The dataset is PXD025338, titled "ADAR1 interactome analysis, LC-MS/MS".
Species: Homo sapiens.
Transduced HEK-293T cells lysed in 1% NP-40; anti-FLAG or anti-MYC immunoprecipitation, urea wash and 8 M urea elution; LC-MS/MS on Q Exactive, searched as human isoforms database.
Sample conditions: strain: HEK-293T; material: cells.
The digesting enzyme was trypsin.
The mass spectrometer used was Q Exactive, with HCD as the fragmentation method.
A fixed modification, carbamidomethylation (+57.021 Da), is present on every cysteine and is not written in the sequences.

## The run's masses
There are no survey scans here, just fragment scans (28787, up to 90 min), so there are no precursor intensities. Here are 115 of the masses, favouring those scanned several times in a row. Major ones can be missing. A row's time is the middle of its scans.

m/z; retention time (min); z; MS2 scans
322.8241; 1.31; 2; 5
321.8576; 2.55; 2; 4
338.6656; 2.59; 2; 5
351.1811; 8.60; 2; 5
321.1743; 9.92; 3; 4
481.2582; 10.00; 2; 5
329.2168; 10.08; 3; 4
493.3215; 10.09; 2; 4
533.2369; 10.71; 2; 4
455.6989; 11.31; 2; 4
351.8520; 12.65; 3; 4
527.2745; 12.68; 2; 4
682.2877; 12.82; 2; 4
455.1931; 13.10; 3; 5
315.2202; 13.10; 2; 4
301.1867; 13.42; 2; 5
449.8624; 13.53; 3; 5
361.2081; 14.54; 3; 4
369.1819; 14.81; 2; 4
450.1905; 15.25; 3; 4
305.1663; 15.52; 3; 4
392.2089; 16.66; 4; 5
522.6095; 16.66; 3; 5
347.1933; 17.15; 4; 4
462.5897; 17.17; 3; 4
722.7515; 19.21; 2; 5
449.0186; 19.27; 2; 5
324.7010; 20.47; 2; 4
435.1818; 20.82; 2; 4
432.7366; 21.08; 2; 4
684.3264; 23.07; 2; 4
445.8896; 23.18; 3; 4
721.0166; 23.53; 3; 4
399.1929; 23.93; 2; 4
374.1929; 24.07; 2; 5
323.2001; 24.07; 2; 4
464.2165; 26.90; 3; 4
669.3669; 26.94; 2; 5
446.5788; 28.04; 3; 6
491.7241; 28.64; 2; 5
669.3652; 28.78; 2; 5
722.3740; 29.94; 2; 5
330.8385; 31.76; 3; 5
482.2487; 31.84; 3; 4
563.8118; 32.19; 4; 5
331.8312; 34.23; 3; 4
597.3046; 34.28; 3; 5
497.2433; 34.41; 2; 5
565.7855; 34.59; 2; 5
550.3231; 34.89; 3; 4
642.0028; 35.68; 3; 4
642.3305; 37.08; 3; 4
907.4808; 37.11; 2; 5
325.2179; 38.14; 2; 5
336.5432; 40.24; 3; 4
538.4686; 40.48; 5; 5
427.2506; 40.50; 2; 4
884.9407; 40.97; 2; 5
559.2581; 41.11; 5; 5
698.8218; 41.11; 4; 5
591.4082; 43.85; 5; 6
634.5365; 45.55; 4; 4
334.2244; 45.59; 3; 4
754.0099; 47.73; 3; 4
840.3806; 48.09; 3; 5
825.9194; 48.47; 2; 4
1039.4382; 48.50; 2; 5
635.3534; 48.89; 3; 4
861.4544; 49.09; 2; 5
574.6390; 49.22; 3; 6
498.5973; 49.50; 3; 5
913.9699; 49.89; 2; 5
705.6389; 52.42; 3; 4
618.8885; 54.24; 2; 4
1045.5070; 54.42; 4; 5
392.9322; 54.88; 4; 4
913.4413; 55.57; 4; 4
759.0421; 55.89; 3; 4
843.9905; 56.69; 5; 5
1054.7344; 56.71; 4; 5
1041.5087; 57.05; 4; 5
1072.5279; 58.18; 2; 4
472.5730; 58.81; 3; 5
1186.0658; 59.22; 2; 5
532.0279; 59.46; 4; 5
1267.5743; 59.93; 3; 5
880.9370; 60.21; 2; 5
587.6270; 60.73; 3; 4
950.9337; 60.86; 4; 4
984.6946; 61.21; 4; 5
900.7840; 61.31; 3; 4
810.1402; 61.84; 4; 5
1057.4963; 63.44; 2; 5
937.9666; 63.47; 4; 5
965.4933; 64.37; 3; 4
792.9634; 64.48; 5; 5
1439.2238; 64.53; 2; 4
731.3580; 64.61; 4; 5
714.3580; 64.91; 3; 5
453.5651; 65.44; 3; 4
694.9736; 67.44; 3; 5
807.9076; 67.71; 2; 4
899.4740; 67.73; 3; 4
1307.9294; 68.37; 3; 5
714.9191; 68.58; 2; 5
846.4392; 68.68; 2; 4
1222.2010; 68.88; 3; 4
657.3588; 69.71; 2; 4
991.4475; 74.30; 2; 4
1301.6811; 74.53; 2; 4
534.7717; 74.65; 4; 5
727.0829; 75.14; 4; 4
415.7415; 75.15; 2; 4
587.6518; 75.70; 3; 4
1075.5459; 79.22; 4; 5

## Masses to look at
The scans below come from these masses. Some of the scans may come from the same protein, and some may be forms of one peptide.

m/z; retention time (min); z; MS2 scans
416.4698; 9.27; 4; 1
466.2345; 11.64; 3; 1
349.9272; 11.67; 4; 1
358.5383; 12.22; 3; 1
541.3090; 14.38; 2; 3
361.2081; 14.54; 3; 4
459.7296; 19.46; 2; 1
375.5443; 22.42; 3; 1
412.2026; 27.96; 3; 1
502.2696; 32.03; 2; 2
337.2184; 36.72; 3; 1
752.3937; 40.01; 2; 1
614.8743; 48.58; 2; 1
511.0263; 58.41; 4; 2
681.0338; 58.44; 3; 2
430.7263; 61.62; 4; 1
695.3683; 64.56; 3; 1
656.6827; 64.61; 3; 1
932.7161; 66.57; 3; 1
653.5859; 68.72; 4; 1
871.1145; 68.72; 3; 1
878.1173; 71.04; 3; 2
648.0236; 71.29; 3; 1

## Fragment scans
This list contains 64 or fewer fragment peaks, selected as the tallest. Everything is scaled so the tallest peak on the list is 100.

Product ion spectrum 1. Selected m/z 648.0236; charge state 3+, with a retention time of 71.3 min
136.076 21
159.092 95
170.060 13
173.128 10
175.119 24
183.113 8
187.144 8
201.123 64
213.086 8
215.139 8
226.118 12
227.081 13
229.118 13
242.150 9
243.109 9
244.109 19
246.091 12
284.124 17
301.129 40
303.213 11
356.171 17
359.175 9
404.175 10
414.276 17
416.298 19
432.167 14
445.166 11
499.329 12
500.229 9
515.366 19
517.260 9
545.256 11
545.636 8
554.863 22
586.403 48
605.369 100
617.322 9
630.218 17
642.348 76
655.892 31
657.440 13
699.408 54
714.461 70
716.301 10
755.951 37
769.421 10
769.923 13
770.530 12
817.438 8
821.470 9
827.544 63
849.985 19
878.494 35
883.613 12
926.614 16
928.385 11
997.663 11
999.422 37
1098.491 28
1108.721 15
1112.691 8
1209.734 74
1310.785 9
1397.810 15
Best candidate: WGGMISTPDAVLQAVIKR, probability 99%
Ions assigned:
605.369 → y11^2+
159.092 → imm(W)
642.348 → p-NH3^3+
1209.734 → y11
714.461 → y6
201.123 → int(IS)
827.544 → y7
699.408 → y13^2+
586.403 → y5
301.129 → b3
755.951 → y14^2+
878.494 → y17^2+
655.892 → y12^2+
175.119 → y1
515.366 → y4
849.985 → y16^2+
416.298 → y3
244.109 → b2
284.124 → int(PDA)
414.276 → y7^2+
926.614 → y8
1397.810 → y13
432.167 → b4
246.091 → int(GGM)
499.329 → y9^2+
545.256 → b5
303.213 → y2
173.128 → int(IS-CO)
404.175 → a4
517.260 → a5
242.150 → int(LQ)
1310.785 → y12
359.175 → int(GGMI)
821.470 → y15^2+
213.086 → int(PD)
183.113 → int(IS-H2O)

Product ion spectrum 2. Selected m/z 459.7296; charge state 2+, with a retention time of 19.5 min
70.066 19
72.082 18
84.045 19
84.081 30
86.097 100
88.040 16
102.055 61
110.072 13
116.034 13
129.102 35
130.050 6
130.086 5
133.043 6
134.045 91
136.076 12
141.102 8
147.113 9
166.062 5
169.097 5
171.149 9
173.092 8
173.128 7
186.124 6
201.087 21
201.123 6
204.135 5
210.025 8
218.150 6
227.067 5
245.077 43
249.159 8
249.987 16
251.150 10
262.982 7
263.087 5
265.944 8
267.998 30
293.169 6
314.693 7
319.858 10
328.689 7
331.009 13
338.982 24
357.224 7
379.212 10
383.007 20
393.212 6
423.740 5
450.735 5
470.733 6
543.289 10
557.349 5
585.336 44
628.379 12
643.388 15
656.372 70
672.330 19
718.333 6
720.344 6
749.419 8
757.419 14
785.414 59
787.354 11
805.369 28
Best candidate: ISRVEAED, probability 98%
Ions assigned:
86.097 → imm(L/I)
134.045 → y1
656.372 → b6
102.055 → imm(E)
785.414 → b7
585.336 → b5
245.077 → y2-H2O
805.369 → y7
201.087 → int(EA)
84.045 → imm(E-H2O)
72.082 → imm(V)
88.040 → imm(D)
757.419 → a7
116.034 → y1-H2O
628.379 → a6
787.354 → y7-H2O
173.092 → int(EA-CO)
357.224 → b3
173.128 → a2
328.689 → b6^2+
201.123 → b2
718.333 → y6
293.169 → b5^2+
393.212 → b7^2+
263.087 → y2

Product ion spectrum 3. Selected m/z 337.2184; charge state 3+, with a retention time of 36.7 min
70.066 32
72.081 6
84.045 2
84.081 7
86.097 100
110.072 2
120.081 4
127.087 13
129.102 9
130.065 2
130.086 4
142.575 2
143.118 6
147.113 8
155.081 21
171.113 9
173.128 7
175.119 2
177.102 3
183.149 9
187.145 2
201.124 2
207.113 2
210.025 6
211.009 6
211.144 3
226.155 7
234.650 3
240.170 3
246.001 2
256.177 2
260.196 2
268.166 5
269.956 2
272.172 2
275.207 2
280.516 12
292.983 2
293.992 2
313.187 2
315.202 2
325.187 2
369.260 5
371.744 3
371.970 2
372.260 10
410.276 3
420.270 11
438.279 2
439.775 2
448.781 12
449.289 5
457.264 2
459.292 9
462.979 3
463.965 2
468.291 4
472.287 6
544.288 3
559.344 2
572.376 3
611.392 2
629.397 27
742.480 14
Best candidate: IGPLGLSPKK, probability 99%
Ions assigned:
86.097 → imm(L/I)
70.066 → imm(P)
629.397 → y6
155.081 → int(GP)
742.480 → y7
127.087 → int(GP-CO)
280.516 → y8^3+
448.781 → y9^2+
420.270 → y8^2+
372.260 → y3
129.102 → y1-H2O
183.149 → int(PL-CO)
171.113 → b2
459.292 → y4
147.113 → y1
84.081 → imm(K-NH3)
173.128 → int(LS-CO)
226.155 → int(PK)
143.118 → a2
268.166 → b3
130.086 → y1-NH3
211.144 → int(PL)
240.170 → a3
371.744 → y7^2+
572.376 → y5
325.187 → int(GPLG)
275.207 → y2
315.202 → y6^2+
439.775 → y9-H2O^2+
201.124 → int(LS)
611.392 → y6-H2O
313.187 → int(SPK)

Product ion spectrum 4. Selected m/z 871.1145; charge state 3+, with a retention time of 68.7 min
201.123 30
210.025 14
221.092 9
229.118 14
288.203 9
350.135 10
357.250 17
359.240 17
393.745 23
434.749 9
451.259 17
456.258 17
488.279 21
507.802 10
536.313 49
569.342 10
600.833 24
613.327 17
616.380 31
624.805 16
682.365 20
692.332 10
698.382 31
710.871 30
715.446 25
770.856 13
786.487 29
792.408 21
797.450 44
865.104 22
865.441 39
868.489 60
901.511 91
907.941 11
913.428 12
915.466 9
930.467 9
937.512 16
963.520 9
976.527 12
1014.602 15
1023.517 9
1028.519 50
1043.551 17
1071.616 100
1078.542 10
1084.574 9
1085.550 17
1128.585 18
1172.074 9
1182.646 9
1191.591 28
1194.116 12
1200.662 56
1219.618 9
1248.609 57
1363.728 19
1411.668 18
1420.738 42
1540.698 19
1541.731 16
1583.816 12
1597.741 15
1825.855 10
Best candidate: IRADIEVACYGYEGIDAVKEALR, probability 99%
Ions assigned:
1071.616 → y10
901.511 → y8
868.489 → b8
1248.609 → b11
1200.662 → y11
1028.519 → b9
536.313 → y10^2+
797.450 → b7
1420.738 → y13
865.441 → p-NH3^3+
698.382 → b6
616.380 → y5
201.123 → int(DI-CO)
710.871 → y13^2+
786.487 → y7
1191.591 → b10
715.446 → y6
600.833 → y11^2+
393.745 → y7^2+
865.104 → p-H2O^3+
488.279 → y4
792.408 → y14^2+
682.365 → y12^2+
1363.728 → y12
1540.698 → b13
1411.668 → b12
451.259 → y8^2+
456.258 → b4
359.240 → y3
624.805 → b11^2+
1597.741 → b14
1014.602 → y9
229.118 → int(DI)
770.856 → b13^2+
1583.816 → y14
913.428 → b16^2+
907.941 → y16^2+
1078.542 → y19^2+
507.802 → y9^2+
569.342 → b5
1825.855 → b16
350.135 → int(GYE)
288.203 → y2
434.749 → b8^2+
1182.646 → y11-H2O
221.092 → int(YG)

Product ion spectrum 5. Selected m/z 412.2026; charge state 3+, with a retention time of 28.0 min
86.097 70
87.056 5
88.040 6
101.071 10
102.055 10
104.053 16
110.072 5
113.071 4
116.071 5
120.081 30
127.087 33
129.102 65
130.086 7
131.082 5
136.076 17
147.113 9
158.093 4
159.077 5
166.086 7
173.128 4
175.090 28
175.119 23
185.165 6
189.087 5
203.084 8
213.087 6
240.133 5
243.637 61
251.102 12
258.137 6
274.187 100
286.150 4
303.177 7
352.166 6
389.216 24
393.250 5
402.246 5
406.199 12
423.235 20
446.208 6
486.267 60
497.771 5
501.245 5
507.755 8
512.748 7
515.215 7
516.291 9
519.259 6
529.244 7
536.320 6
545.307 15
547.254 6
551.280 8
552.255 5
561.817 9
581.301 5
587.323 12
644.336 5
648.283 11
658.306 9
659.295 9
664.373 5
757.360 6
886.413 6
Best candidate: AMKEMGTPDVR, probability 99%
Ions assigned:
274.187 → y2
243.637 → y4^2+
486.267 → y4
175.090 → a2
389.216 → y3
175.119 → y1
104.053 → imm(M)
406.199 → p-H2O^3+
648.283 → b6
102.055 → imm(E)
203.084 → b2
507.755 → y9-H2O^2+
213.087 → int(PD)
88.040 → imm(D)
446.208 → int(KEMG)
886.413 → y8-H2O
757.360 → y7-H2O
131.082 → int(GT-CO)
159.077 → int(GT)
644.336 → y6
158.093 → y1-NH3

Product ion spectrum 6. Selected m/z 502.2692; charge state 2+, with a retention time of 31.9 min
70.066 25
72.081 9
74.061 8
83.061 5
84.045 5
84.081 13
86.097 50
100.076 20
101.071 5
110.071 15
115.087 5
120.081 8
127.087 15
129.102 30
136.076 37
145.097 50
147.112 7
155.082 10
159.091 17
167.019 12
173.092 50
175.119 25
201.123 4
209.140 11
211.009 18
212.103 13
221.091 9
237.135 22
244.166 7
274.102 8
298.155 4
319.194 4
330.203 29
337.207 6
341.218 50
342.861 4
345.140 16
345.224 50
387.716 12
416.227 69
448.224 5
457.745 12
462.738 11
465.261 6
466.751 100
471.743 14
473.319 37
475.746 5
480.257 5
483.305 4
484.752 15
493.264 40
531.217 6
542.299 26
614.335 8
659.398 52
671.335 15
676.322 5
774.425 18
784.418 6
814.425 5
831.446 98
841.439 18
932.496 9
Best candidate: ATGDWKGLR, probability 99%
Ions assigned:
466.751 → y8^2+
831.446 → y7
416.227 → y7^2+
659.398 → y5
145.097 → a2
345.224 → y3
86.097 → imm(L/I)
173.092 → b2
493.264 → p-H2O^2+
473.319 → y4
330.203 → y5^2+
175.119 → y1
774.425 → y6
159.091 → imm(W)
345.140 → b4
84.081 → imm(K-NH3)
212.103 → b3-H2O
457.745 → y8-H2O^2+
387.716 → y6^2+
155.082 → b2-H2O
932.496 → y8
274.102 → int(TGD)
74.061 → imm(T)
531.217 → b5
814.425 → y7-NH3

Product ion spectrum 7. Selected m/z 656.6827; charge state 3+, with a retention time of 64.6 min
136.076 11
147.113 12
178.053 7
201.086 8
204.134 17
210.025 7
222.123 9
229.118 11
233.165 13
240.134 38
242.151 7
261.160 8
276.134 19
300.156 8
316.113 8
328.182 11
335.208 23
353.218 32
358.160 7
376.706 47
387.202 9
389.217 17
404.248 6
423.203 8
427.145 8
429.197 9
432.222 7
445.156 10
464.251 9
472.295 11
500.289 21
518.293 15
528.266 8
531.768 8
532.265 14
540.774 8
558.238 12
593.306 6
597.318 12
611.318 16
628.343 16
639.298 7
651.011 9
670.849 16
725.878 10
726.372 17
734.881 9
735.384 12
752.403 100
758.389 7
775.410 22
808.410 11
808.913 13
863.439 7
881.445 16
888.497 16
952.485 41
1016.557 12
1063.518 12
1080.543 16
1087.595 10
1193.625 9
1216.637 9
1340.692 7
Best candidate: (pyro)-QKLFQFLQAEPHNSLGK, probability 99%
Ions assigned:
752.403 → y7
376.706 → y7^2+
952.485 → y9
240.134 → b2
353.218 → b3
335.208 → b3-H2O
775.410 → b6
500.289 → b4
276.134 → int(FQ)
389.217 → int(LFQ)
204.134 → y2
726.372 → y13-NH3^2+
888.497 → b7
628.343 → b5
881.445 → y8
670.849 → y12^2+
1080.543 → y10
611.318 → b5-NH3
518.293 → y5
532.265 → y10-NH3^2+
233.165 → int(LF-CO)
808.913 → y14^2+ isotope
1063.518 → y10-NH3
735.384 → y7-NH3
1016.557 → b8
147.113 → y1
597.318 → y11^2+
472.295 → a4
808.410 → y14^2+
328.182 → y6^2+
1087.595 → b9
725.878 → b12^2+
222.123 → b2-H2O
651.011 → p-NH3^3+
1193.625 → y11
1216.637 → b10
734.881 → y13^2+
201.086 → int(AE)
423.203 → int(FQF)
540.774 → y10^2+
261.160 → int(LF)
531.768 → y10-H2O^2+
758.389 → b6-NH3
863.439 → y8-H2O
242.151 → int(LQ)
1340.692 → y12
432.222 → y8-H2O^2+
404.248 → y4

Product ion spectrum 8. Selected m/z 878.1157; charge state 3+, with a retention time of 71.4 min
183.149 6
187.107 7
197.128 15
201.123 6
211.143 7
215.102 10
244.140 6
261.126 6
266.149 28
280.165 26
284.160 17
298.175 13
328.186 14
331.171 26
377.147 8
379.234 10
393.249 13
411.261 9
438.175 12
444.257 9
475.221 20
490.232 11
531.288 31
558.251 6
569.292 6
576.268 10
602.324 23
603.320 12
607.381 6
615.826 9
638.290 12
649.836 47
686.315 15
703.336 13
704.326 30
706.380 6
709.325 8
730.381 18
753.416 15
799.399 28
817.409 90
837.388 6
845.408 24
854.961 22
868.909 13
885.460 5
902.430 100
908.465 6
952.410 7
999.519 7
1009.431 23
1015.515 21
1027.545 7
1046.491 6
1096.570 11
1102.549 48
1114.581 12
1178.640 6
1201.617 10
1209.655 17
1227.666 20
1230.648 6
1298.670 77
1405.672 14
Best candidate: no confident match

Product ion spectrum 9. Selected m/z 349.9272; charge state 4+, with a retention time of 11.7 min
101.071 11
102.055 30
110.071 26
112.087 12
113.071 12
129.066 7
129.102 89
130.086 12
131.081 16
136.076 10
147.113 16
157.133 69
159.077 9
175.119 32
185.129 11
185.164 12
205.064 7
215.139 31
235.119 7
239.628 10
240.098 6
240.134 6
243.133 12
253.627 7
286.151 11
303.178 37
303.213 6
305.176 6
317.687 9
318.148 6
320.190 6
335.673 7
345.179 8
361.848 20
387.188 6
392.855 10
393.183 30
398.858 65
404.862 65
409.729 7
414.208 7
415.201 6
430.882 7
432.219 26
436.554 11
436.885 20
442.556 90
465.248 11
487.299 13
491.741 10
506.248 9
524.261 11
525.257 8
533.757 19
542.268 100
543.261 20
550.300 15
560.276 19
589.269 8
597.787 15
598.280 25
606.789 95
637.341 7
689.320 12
Best candidate: ALETRHEQEQR, probability 99%
Ions assigned:
542.268 → y8^2+
606.789 → y9^2+
442.556 → y10^3+
157.133 → a2
404.862 → y9^3+
303.178 → y2
175.119 → y1
215.139 → int(LE-CO)
102.055 → imm(E)
432.219 → y3
110.071 → imm(H)
598.280 → y9-NH3^2+
361.848 → y8^3+
560.276 → y4
533.757 → y8-NH3^2+
597.787 → y9-H2O^2+
112.087 → imm(R-NH3)
689.320 → y5
243.133 → int(LE)
524.261 → int(ETRH)
101.071 → imm(Q)
185.129 → b2
286.151 → y2-NH3
491.741 → y7^2+
414.208 → y3-H2O

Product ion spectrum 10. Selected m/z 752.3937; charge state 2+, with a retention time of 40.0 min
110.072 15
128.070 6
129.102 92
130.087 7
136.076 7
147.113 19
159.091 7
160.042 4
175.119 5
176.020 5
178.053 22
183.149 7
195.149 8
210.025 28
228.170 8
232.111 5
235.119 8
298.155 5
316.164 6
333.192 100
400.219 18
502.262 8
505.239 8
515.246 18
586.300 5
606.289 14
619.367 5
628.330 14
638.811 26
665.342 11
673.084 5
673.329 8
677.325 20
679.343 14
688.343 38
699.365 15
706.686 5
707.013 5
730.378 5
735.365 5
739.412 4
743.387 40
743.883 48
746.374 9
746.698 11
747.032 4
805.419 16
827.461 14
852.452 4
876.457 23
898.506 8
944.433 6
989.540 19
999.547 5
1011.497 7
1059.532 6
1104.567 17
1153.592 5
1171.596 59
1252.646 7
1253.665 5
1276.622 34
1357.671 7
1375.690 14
Best candidate: KVGDDIAKATGDWK, probability 99%
Ions assigned:
333.192 → y2
129.102 → y1-H2O
1171.596 → b12
743.883 → p-NH3^2+
743.387 → p-H2O^2+
688.343 → y13^2+
1276.622 → y12
638.811 → y12^2+
876.457 → y8
677.325 → y6
989.540 → y9
147.113 → y1
400.219 → b4
515.246 → b5
1104.567 → y10
805.419 → y7
699.365 → b7
628.330 → b6
827.461 → b8
1375.690 → y13
679.343 → b13^2+
606.289 → y5
228.170 → b2
898.506 → b9
505.239 → y4
130.087 → y1-NH3
159.091 → imm(W)
1357.671 → b13
316.164 → y2-NH3
586.300 → b12^2+
999.547 → b10
1153.592 → b12-H2O

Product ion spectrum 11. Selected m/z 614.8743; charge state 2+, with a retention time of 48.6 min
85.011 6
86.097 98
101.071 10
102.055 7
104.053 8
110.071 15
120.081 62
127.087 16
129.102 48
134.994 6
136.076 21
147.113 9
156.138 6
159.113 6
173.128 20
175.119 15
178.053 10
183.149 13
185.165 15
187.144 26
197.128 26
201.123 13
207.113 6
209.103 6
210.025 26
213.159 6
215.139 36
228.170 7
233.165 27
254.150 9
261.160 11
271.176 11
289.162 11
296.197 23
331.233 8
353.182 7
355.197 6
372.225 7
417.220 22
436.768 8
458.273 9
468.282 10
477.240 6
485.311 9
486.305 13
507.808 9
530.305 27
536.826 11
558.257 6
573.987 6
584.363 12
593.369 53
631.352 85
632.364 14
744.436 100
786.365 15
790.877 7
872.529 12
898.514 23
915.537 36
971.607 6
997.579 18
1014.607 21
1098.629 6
Best candidate: ITVK(carb)LTIQNR, probability 90%
Ions assigned:
744.436 → y6
86.097 → imm(L/I)
631.352 → y5
915.537 → y7
215.139 → b2
530.305 → y4
197.128 → b2-H2O
187.144 → a2
296.197 → b3-H2O
898.514 → y7-NH3
417.220 → y3
1014.607 → y8
173.128 → int(TV-CO)
997.579 → y8-NH3
175.119 → y1
201.123 → int(TV)
271.176 → int(VK(carb))
289.162 → y2
468.282 → b4-NH3
101.071 → imm(Q)
507.808 → y8^2+
485.311 → b4
458.273 → y7^2+
372.225 → int(TVK(carb))
1098.629 → y9-NH3

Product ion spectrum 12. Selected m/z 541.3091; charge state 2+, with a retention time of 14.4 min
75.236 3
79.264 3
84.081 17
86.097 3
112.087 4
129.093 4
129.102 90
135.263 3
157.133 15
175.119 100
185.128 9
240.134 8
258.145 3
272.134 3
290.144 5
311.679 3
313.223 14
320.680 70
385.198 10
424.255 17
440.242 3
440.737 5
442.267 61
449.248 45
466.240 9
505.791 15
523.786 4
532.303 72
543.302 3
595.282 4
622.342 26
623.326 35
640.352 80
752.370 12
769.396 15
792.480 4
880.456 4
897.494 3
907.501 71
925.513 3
Best candidate: ALKEPPRDR, probability 99%
Ions assigned:
175.119 → y1
640.352 → y5
532.303 → p-H2O^2+
907.501 → b8
320.680 → y5^2+
442.267 → b4
449.248 → y7^2+
623.326 → y5-NH3
622.342 → y5-H2O
424.255 → b4-H2O
84.081 → imm(K-NH3)
157.133 → a2
505.791 → y8^2+
769.396 → y6
313.223 → b3
752.370 → y6-NH3
385.198 → y6^2+
185.128 → b2
466.240 → int(PPRD)
240.134 → int(KE-H2O)
440.737 → y7-NH3^2+
290.144 → y2
792.480 → b7
112.087 → imm(R-NH3)
880.456 → y7-NH3
440.242 → y7-H2O^2+
86.097 → imm(L/I)
897.494 → y7
543.302 → y4
272.134 → y2-H2O
258.145 → int(KE)

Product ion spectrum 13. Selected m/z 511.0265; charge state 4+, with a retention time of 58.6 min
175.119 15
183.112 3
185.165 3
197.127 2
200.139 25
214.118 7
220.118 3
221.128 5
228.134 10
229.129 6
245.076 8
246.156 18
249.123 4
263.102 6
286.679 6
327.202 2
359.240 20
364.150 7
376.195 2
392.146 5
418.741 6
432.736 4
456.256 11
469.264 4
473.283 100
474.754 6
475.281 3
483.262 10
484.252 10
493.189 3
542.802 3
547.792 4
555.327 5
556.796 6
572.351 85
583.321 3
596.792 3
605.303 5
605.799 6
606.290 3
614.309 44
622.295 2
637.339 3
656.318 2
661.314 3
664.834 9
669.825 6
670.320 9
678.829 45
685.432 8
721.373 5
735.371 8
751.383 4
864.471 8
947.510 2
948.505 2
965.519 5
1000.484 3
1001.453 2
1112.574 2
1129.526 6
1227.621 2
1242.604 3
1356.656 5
Best candidate: NIKHSGNITFDEIVNIAR, probability 99%
Ions assigned:
473.283 → y4
572.351 → y5
678.829 → b12^2+
614.309 → b11^2+
200.139 → a2
359.240 → y3
246.156 → y2
175.119 → y1
456.256 → y4-NH3
228.134 → b2
483.262 → b9^2+
670.320 → b12-NH3^2+
685.432 → y6
864.471 → b8
245.076 → int(DE)
735.371 → b13^2+
214.118 → int(VN)
364.150 → int(TFD)
286.679 → y5^2+
605.799 → b11-NH3^2+
669.825 → b12-H2O^2+
263.102 → int(FD)
556.796 → b10^2+
229.129 → y2-NH3
1356.656 → b12
392.146 → int(FDE)
221.128 → int(TF-CO)
555.327 → y5-NH3
965.519 → b9
605.303 → b11-H2O^2+
547.792 → b10-H2O^2+
751.383 → b7
249.123 → int(TF)
432.736 → b8^2+
475.281 → b4-H2O
493.189 → int(TFDE)
637.339 → b6
948.505 → b9-H2O isotope
1227.621 → b11
1112.574 → b10
947.510 → b9-H2O
376.195 → b7^2+
327.202 → int(IVN)

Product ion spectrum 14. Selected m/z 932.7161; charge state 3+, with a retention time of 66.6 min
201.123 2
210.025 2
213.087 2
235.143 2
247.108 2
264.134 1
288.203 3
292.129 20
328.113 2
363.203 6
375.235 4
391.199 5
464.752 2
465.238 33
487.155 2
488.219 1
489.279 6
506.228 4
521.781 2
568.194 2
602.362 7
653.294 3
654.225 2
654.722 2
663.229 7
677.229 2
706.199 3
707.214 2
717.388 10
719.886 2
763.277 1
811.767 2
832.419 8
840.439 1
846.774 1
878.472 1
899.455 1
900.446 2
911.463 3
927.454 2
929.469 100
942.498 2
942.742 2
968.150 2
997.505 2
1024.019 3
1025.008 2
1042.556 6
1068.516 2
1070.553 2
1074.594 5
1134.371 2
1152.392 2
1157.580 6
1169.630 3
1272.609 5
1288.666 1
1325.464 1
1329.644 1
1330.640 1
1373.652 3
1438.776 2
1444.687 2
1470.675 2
Best candidate: no peptide assigned

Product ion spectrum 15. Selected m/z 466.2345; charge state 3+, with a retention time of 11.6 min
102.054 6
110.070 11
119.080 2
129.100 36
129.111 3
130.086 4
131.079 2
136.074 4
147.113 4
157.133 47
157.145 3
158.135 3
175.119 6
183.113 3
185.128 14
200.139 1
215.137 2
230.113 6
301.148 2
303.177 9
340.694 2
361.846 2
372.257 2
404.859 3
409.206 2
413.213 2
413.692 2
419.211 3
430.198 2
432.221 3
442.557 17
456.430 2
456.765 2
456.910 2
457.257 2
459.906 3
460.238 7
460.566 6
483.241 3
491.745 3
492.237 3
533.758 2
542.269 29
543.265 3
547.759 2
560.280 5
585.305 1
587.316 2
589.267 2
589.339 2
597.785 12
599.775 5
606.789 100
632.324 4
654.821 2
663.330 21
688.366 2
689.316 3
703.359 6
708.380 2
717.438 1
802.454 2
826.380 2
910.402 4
The same neutral mass as scan 9, at another charge and at about the same time. The peaks in common include that scan's y4, y5, y7^2+, y8^2+, y8^3+, y9^2+, y9^3+ and y10^3+.
Best candidate: ALETRHEQEQR, probability 99%
Ions assigned:
606.789 → y9^2+
157.133 → a2
542.269 → y8^2+
663.330 → y10^2+
442.557 → y10^3+
185.128 → b2
597.785 → y9-H2O^2+
110.070 → imm(H)
303.177 → y2
460.238 → p-H2O^3+
460.566 → p-NH3^3+
175.119 → y1
102.054 → imm(E)
560.280 → y4
491.745 → y7^2+
689.316 → y5
158.135 → a2 isotope
432.221 → y3
419.211 → b7^2+
404.859 → y9^3+
483.241 → b8^2+
654.821 → y10-NH3^2+
533.758 → y8-NH3^2+
826.380 → y6
708.380 → b6
413.692 → y6^2+
361.846 → y8^3+
547.759 → b9^2+

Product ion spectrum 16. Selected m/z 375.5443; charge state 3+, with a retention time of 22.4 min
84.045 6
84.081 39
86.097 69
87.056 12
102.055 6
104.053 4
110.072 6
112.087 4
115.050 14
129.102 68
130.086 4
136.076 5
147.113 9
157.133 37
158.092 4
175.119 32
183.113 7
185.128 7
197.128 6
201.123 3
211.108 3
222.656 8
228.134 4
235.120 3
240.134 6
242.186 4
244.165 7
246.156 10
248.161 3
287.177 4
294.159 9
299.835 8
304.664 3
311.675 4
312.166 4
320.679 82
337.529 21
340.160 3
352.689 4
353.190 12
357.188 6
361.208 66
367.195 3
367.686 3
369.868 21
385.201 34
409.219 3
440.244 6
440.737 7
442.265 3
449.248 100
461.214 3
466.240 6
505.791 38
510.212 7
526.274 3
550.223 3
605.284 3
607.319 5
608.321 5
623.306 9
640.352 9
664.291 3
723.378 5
Relative to scan 12, the neutral mass is about 43.01 Da heavier. Recurring here: scan 12's y1, y5, y5^2+, y6^2+, y7^2+ and y8^2+. Moved by the same mass: that scan's b2 to 228.134.
Best candidate: (carb)-ALKEPPRDR, probability 60%
Ions assigned:
449.248 → y7^2+
320.679 → y5^2+
86.097 → imm(L/I)
84.081 → imm(K-NH3)
505.791 → y8^2+
385.201 → y6^2+
175.119 → y1
369.868 → p-NH3^3+
337.529 → y8^3+
115.050 → b1
87.056 → a1
640.352 → y5
299.835 → y7^3+
440.737 → y7-NH3^2+
440.244 → y7-H2O^2+
84.045 → imm(E-H2O)
102.055 → imm(E)
466.240 → int(PPRD)
112.087 → imm(R-NH3)
312.166 → y5-NH3^2+
311.675 → y5-H2O^2+
228.134 → b2
242.186 → int(LK)
158.092 → y1-NH3
526.274 → y4-NH3

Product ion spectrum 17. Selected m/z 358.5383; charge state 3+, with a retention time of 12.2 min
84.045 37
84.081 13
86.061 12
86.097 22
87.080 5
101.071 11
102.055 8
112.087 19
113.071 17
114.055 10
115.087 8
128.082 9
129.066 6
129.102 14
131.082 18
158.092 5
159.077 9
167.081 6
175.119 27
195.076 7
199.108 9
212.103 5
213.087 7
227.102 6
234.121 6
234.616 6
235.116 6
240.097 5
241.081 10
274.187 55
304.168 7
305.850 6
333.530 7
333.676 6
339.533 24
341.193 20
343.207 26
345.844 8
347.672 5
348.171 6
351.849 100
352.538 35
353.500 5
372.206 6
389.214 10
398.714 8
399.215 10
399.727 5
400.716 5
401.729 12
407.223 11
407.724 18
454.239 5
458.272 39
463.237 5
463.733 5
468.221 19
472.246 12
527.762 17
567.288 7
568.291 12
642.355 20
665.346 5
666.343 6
Best candidate: GTIRKEDVR, probability 90%
Ions assigned:
274.187 → y2
458.272 → y7^2+
84.045 → imm(E-H2O)
352.538 → p-H2O^3+
175.119 → y1
343.207 → b6^2+
339.533 → y8^3+
86.097 → imm(L/I)
112.087 → imm(R-NH3)
131.082 → a2
84.081 → imm(K-NH3)
401.729 → y6^2+
389.214 → y3
159.077 → b2
102.055 → imm(E)
305.850 → y7^3+
158.092 → y1-NH3
400.716 → b7^2+

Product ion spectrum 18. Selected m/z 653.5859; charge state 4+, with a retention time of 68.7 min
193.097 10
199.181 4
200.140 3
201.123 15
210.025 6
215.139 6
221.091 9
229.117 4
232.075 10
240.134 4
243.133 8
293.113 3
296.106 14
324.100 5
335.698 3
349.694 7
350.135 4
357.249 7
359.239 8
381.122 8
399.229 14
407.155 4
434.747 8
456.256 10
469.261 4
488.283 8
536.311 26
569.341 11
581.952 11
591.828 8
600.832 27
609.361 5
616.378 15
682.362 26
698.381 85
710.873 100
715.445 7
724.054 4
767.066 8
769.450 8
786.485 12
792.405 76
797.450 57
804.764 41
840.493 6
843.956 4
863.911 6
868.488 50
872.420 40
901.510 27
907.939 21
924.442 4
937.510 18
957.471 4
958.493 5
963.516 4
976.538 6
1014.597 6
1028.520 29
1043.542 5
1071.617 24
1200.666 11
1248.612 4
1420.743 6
Same neutral mass as scan 4, at another charge and at about the same time. The peaks in common include scan 4's y10^2+, y11, y11^2+, y12^2+, y13, y13^2+, y14^2+ and y16^2+.
Best candidate: IRADIEVACYGYEGIDAVKEALR, probability 99%
Ions assigned:
710.873 → y13^2+
698.381 → b6
792.405 → y14^2+
797.450 → b7
868.488 → b8
872.420 → y15^2+
1028.520 → b9
600.832 → y11^2+
901.510 → y8
682.362 → y12^2+
536.311 → y10^2+
1071.617 → y10
907.939 → y16^2+
201.123 → int(DI-CO)
616.378 → y5
296.106 → int(CY-CO)
399.229 → b7^2+
786.485 → y7
581.952 → y15^3+
569.341 → b5
1200.666 → y11
232.075 → int(AC)
456.256 → b4
193.097 → int(YG-CO)
221.091 → int(YG)
434.747 → b8^2+
769.450 → y7-NH3
591.828 → y11-H2O^2+
488.283 → y4
243.133 → int(IE)
381.122 → int(CYG)
359.239 → y3
715.445 → y6
349.694 → b6^2+
840.493 → a8
1420.743 → y13
1014.597 → y9
863.911 → y15-NH3^2+
215.139 → int(IE-CO)
324.100 → int(CY)
350.135 → int(GYE)
957.471 → y17^2+
1248.612 → b11
229.117 → int(DI)
407.155 → int(GYEG)
293.113 → int(YE)

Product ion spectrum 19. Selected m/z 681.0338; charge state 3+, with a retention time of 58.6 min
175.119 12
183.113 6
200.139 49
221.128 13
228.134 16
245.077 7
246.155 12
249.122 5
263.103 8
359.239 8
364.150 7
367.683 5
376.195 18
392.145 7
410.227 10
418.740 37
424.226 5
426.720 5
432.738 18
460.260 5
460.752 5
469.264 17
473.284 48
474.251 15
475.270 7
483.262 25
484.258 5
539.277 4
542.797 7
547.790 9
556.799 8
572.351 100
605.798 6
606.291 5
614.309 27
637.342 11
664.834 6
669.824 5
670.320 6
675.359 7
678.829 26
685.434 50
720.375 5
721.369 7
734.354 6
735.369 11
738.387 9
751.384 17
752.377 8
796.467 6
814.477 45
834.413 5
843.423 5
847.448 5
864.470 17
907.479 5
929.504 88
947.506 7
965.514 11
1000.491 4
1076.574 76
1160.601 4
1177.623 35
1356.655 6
The same neutral mass as scan 13, in a different charge state and at about the same time. Shared peaks include scan 13's b12^2+, b13^2+, y1, y2, y3, y4, y5 and y6.
Best candidate: NIKHSGNITFDEIVNIAR, probability 99%
Ions assigned:
572.351 → y5
929.504 → y8
1076.574 → y9
685.434 → y6
200.139 → a2
473.284 → y4
814.477 → y7
1177.623 → y10
614.309 → b11^2+
678.829 → b12^2+
483.262 → b9^2+
432.738 → b8^2+
376.195 → b7^2+
751.384 → b7
864.470 → b8
228.134 → b2
474.251 → b9-H2O^2+
221.128 → int(TF-CO)
246.155 → y2
175.119 → y1
637.342 → b6
735.369 → b13^2+
965.514 → b9
547.790 → b10-H2O^2+
263.103 → int(FD)
556.799 → b10^2+
359.239 → y3
245.077 → int(DE)
675.359 → p-NH3^3+
392.145 → int(FDE)
364.150 → int(TFD)
947.506 → b9-H2O
670.320 → b12-NH3^2+
796.467 → y7-H2O
734.354 → b7-NH3
1356.655 → b12
605.798 → b11-NH3^2+
424.226 → b8-NH3^2+
847.448 → b8-NH3
249.122 → int(TF)
907.479 → y16^2+
367.683 → b7-NH3^2+
669.824 → b12-H2O^2+
1160.601 → y10-NH3

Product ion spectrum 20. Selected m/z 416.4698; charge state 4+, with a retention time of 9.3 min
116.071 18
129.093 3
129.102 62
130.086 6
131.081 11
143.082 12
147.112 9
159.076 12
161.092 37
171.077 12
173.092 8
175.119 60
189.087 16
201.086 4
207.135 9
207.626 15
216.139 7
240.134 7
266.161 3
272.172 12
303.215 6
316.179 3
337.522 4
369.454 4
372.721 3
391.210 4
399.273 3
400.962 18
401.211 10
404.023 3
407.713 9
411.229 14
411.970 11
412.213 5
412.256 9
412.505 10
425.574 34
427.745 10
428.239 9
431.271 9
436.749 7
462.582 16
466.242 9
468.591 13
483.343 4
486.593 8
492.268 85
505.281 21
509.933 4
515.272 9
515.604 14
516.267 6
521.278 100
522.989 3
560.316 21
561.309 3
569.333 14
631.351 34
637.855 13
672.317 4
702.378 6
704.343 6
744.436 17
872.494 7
Best candidate: TSAEHKHQLAEQKR, probability 90%
Ions assigned:
521.278 → y13^3+
492.268 → y12^3+
175.119 → y1
161.092 → a2
425.574 → y10^3+
631.351 → y5
505.281 → y8^2+
560.316 → y4
744.436 → y6
189.087 → b2
207.626 → y3-NH3^2+
569.333 → y9^2+
637.855 → y10^2+
468.591 → y11^3+
159.076 → int(SA)
171.077 → b2-H2O
411.970 → p-H2O^4+
131.081 → int(SA-CO)
427.745 → y7-H2O^2+
466.242 → int(AEHK)
431.271 → y3
428.239 → y7-NH3^2+
173.092 → int(AE-CO)
872.494 → y7
436.749 → y7^2+
216.139 → y3^2+
303.215 → y2
702.378 → y11^2+
412.213 → p-NH3^4+
391.210 → y13^4+
369.454 → y12^4+
201.086 → int(AE)
672.317 → b12-NH3^2+
266.161 → int(HK)
316.179 → y5^2+
372.721 → y6^2+

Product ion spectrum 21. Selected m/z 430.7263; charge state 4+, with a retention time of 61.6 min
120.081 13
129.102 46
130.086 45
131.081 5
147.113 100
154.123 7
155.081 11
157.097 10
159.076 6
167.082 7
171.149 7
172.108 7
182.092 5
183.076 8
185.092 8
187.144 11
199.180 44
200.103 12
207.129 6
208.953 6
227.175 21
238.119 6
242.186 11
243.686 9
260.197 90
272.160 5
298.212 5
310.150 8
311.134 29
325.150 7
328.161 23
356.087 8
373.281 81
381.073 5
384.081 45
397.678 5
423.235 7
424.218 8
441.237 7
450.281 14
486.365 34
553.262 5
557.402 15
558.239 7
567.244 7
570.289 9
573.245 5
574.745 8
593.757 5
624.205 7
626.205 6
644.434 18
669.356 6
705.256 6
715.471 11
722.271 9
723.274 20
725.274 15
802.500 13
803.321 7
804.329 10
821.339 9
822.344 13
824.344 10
Best candidate: QAQIEVVPSASALIIK plus an iron(III) ion in place of three protons (+52.911 Da), site not determined, probability 90%
Ions assigned:
147.113 → y1
260.197 → y2
373.281 → y3
129.102 → y1-H2O
130.086 → y1-NH3
199.180 → int(LI-CO)
486.365 → y4
311.134 → b3-NH3
328.161 → b3
227.175 → int(LI)
644.434 → y6
557.402 → y5
450.281 → y9^2+
802.500 → y8
200.103 → b2
187.144 → y3^2+
242.186 → y2-H2O
715.471 → y7
157.097 → int(PS-CO)
243.686 → y4^2+
722.271 → b6
821.339 → b7
185.092 → int(PS)
424.218 → b4-NH3
310.150 → b3-H2O
183.076 → b2-NH3
803.321 → b7-H2O
172.108 → a2
423.235 → b4-H2O
167.082 → int(PS-H2O)
159.076 → int(SA)
272.160 → int(SAL)
131.081 → int(SA-CO)
182.092 → b2-H2O
298.212 → int(ALI)

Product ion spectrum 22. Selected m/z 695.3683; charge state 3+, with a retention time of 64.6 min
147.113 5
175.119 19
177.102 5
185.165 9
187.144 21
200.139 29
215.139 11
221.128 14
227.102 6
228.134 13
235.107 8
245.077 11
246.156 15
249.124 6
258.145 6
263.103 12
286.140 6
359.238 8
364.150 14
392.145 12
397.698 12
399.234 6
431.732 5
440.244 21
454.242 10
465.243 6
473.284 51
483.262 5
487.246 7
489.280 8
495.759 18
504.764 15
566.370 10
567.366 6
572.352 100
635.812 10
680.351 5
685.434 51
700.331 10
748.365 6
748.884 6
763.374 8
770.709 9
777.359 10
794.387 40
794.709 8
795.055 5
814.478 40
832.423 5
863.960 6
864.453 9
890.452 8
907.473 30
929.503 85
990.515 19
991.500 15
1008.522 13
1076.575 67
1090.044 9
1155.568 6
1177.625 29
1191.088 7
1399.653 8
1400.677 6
Compared with scan 19, this peptide measures about 43.00 Da heavier. Shared peaks include scan 19's y3, y4, y5, y6, y7, y8, y9 and y10. Shifted by that mass, divided by the ion's charge: that scan's b6 to 680.351, b7 to 794.387, b7^2+ to 397.698, b8 to 907.473, b8^2+ to 454.242.
Best candidate: NIK(carb)HSGNITFDEIVNIAR, probability 90%
Ions assigned:
572.352 → y5
929.503 → y8
1076.575 → y9
473.284 → y4
685.434 → y6
794.387 → b7
814.478 → y7
907.473 → b8
200.139 → a2
1177.625 → y10
187.144 → int(IT-CO)
990.515 → b9-H2O
175.119 → y1
495.759 → b9-H2O^2+
246.156 → y2
991.500 → b9-NH3
504.764 → b9^2+
221.128 → int(TF-CO)
364.150 → int(TFD)
1008.522 → b9
228.134 → b2
397.698 → b7^2+
392.145 → int(FDE)
263.103 → int(FD)
245.077 → int(DE)
215.139 → int(IT)
700.331 → b12^2+
454.242 → b8^2+
635.812 → b11^2+
777.359 → b7-NH3
1399.653 → b12
359.238 → y3
890.452 → b8-NH3
235.107 → int(FD-CO)
399.234 → b3
748.365 → b13-NH3^2+
249.124 → int(TF)
680.351 → b6

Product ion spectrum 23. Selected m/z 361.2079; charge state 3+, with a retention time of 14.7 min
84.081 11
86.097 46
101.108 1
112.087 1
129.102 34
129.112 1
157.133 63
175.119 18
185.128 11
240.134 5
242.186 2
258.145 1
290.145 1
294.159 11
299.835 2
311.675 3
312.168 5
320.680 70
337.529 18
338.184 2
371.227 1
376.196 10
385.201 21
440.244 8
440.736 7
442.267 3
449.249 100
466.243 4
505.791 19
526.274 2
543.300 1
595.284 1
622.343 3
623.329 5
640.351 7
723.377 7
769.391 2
The same neutral mass as scan 12, in a different charge state and at about the same time. Shared peaks include scan 12's y2, y4, y5, y5^2+, y6, y6^2+, y7^2+ and y8^2+.
Best candidate: ALKEPPRDR, probability 99%
Ions assigned:
449.249 → y7^2+
320.680 → y5^2+
157.133 → a2
86.097 → imm(L/I)
385.201 → y6^2+
505.791 → y8^2+
175.119 → y1
337.529 → y8^3+
84.081 → imm(K-NH3)
185.128 → b2
376.196 → y6-H2O^2+
440.244 → y7-H2O^2+
640.351 → y5
440.736 → y7-NH3^2+
240.134 → int(KE-H2O)
623.329 → y5-NH3
312.168 → y5-NH3^2+
466.243 → int(PPRD)
442.267 → b4
622.343 → y5-H2O
311.675 → y5-H2O^2+
299.835 → y7^3+
242.186 → int(LK)
526.274 → y4-NH3
769.391 → y6
290.145 → y2
101.108 → imm(K)
258.145 → int(KE)
129.112 → imm(R)
112.087 → imm(R-NH3)
543.300 → y4
371.227 → int(LKE)

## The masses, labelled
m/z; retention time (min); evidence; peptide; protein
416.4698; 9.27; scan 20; TSAEHKHQLAEQKR; RNF41
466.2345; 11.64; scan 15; ALETRHEQEQR; EDC4
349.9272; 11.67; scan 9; ALETRHEQEQR; EDC4
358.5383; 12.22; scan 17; GTIRKEDVR; EXOSC1
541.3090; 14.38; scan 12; ALKEPPRDR; RPL12
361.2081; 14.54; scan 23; ALKEPPRDR; RPL12
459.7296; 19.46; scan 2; ISRVEAED; -
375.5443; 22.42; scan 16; (carb)-ALKEPPRDR (uncertain); RPL12, if the peptide is right
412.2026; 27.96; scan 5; AMKEMGTPDVR; RPL31
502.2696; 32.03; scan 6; ATGDWKGLR; RPL12
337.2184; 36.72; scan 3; IGPLGLSPKK; RPL12
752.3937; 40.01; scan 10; KVGDDIAKATGDWK; RPL12
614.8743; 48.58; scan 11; ITVK(carb)LTIQNR; RPL12
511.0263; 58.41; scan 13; NIKHSGNITFDEIVNIAR; RPL12
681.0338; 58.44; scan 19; NIKHSGNITFDEIVNIAR; RPL12
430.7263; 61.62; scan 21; QAQIEVVPSASALIIK with an iron(III) ion in place of three protons (+52.911 Da) (unlocalised); RPL12
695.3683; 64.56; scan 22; NIK(carb)HSGNITFDEIVNIAR; RPL12
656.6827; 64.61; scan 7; (pyro)-QKLFQFLQAEPHNSLGK; EDC4
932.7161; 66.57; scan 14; unlabelled; -
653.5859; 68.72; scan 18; IRADIEVACYGYEGIDAVKEALR; EIF2S1
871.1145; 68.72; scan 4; IRADIEVACYGYEGIDAVKEALR; EIF2S1
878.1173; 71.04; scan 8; unlabelled; -
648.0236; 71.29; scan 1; WGGMISTPDAVLQAVIKR; RNF41

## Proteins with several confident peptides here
- Scans 1 and 20: 2 peptides of E3 ubiquitin-protein ligase NRDP1 (RNF41, Q9H4P4). These scans cover residues 155-168 and 214-231 of its 317 residues.
- Scans 3, 6, 10, 11, 12, 13, 19, 21, 22 and 23: 7 peptides of Large ribosomal subunit protein uL11 (RPL12, P30050). These scans cover residues 32-92 and 97-114 of its 165 residues. Scan 16 may belong here too.
- Scans 7, 9 and 15: 2 peptides of Enhancer of mRNA-decapping protein 4 (EDC4, Q6P2E9). These scans cover residues 993-1003 and 1367-1383 of its 1401 residues.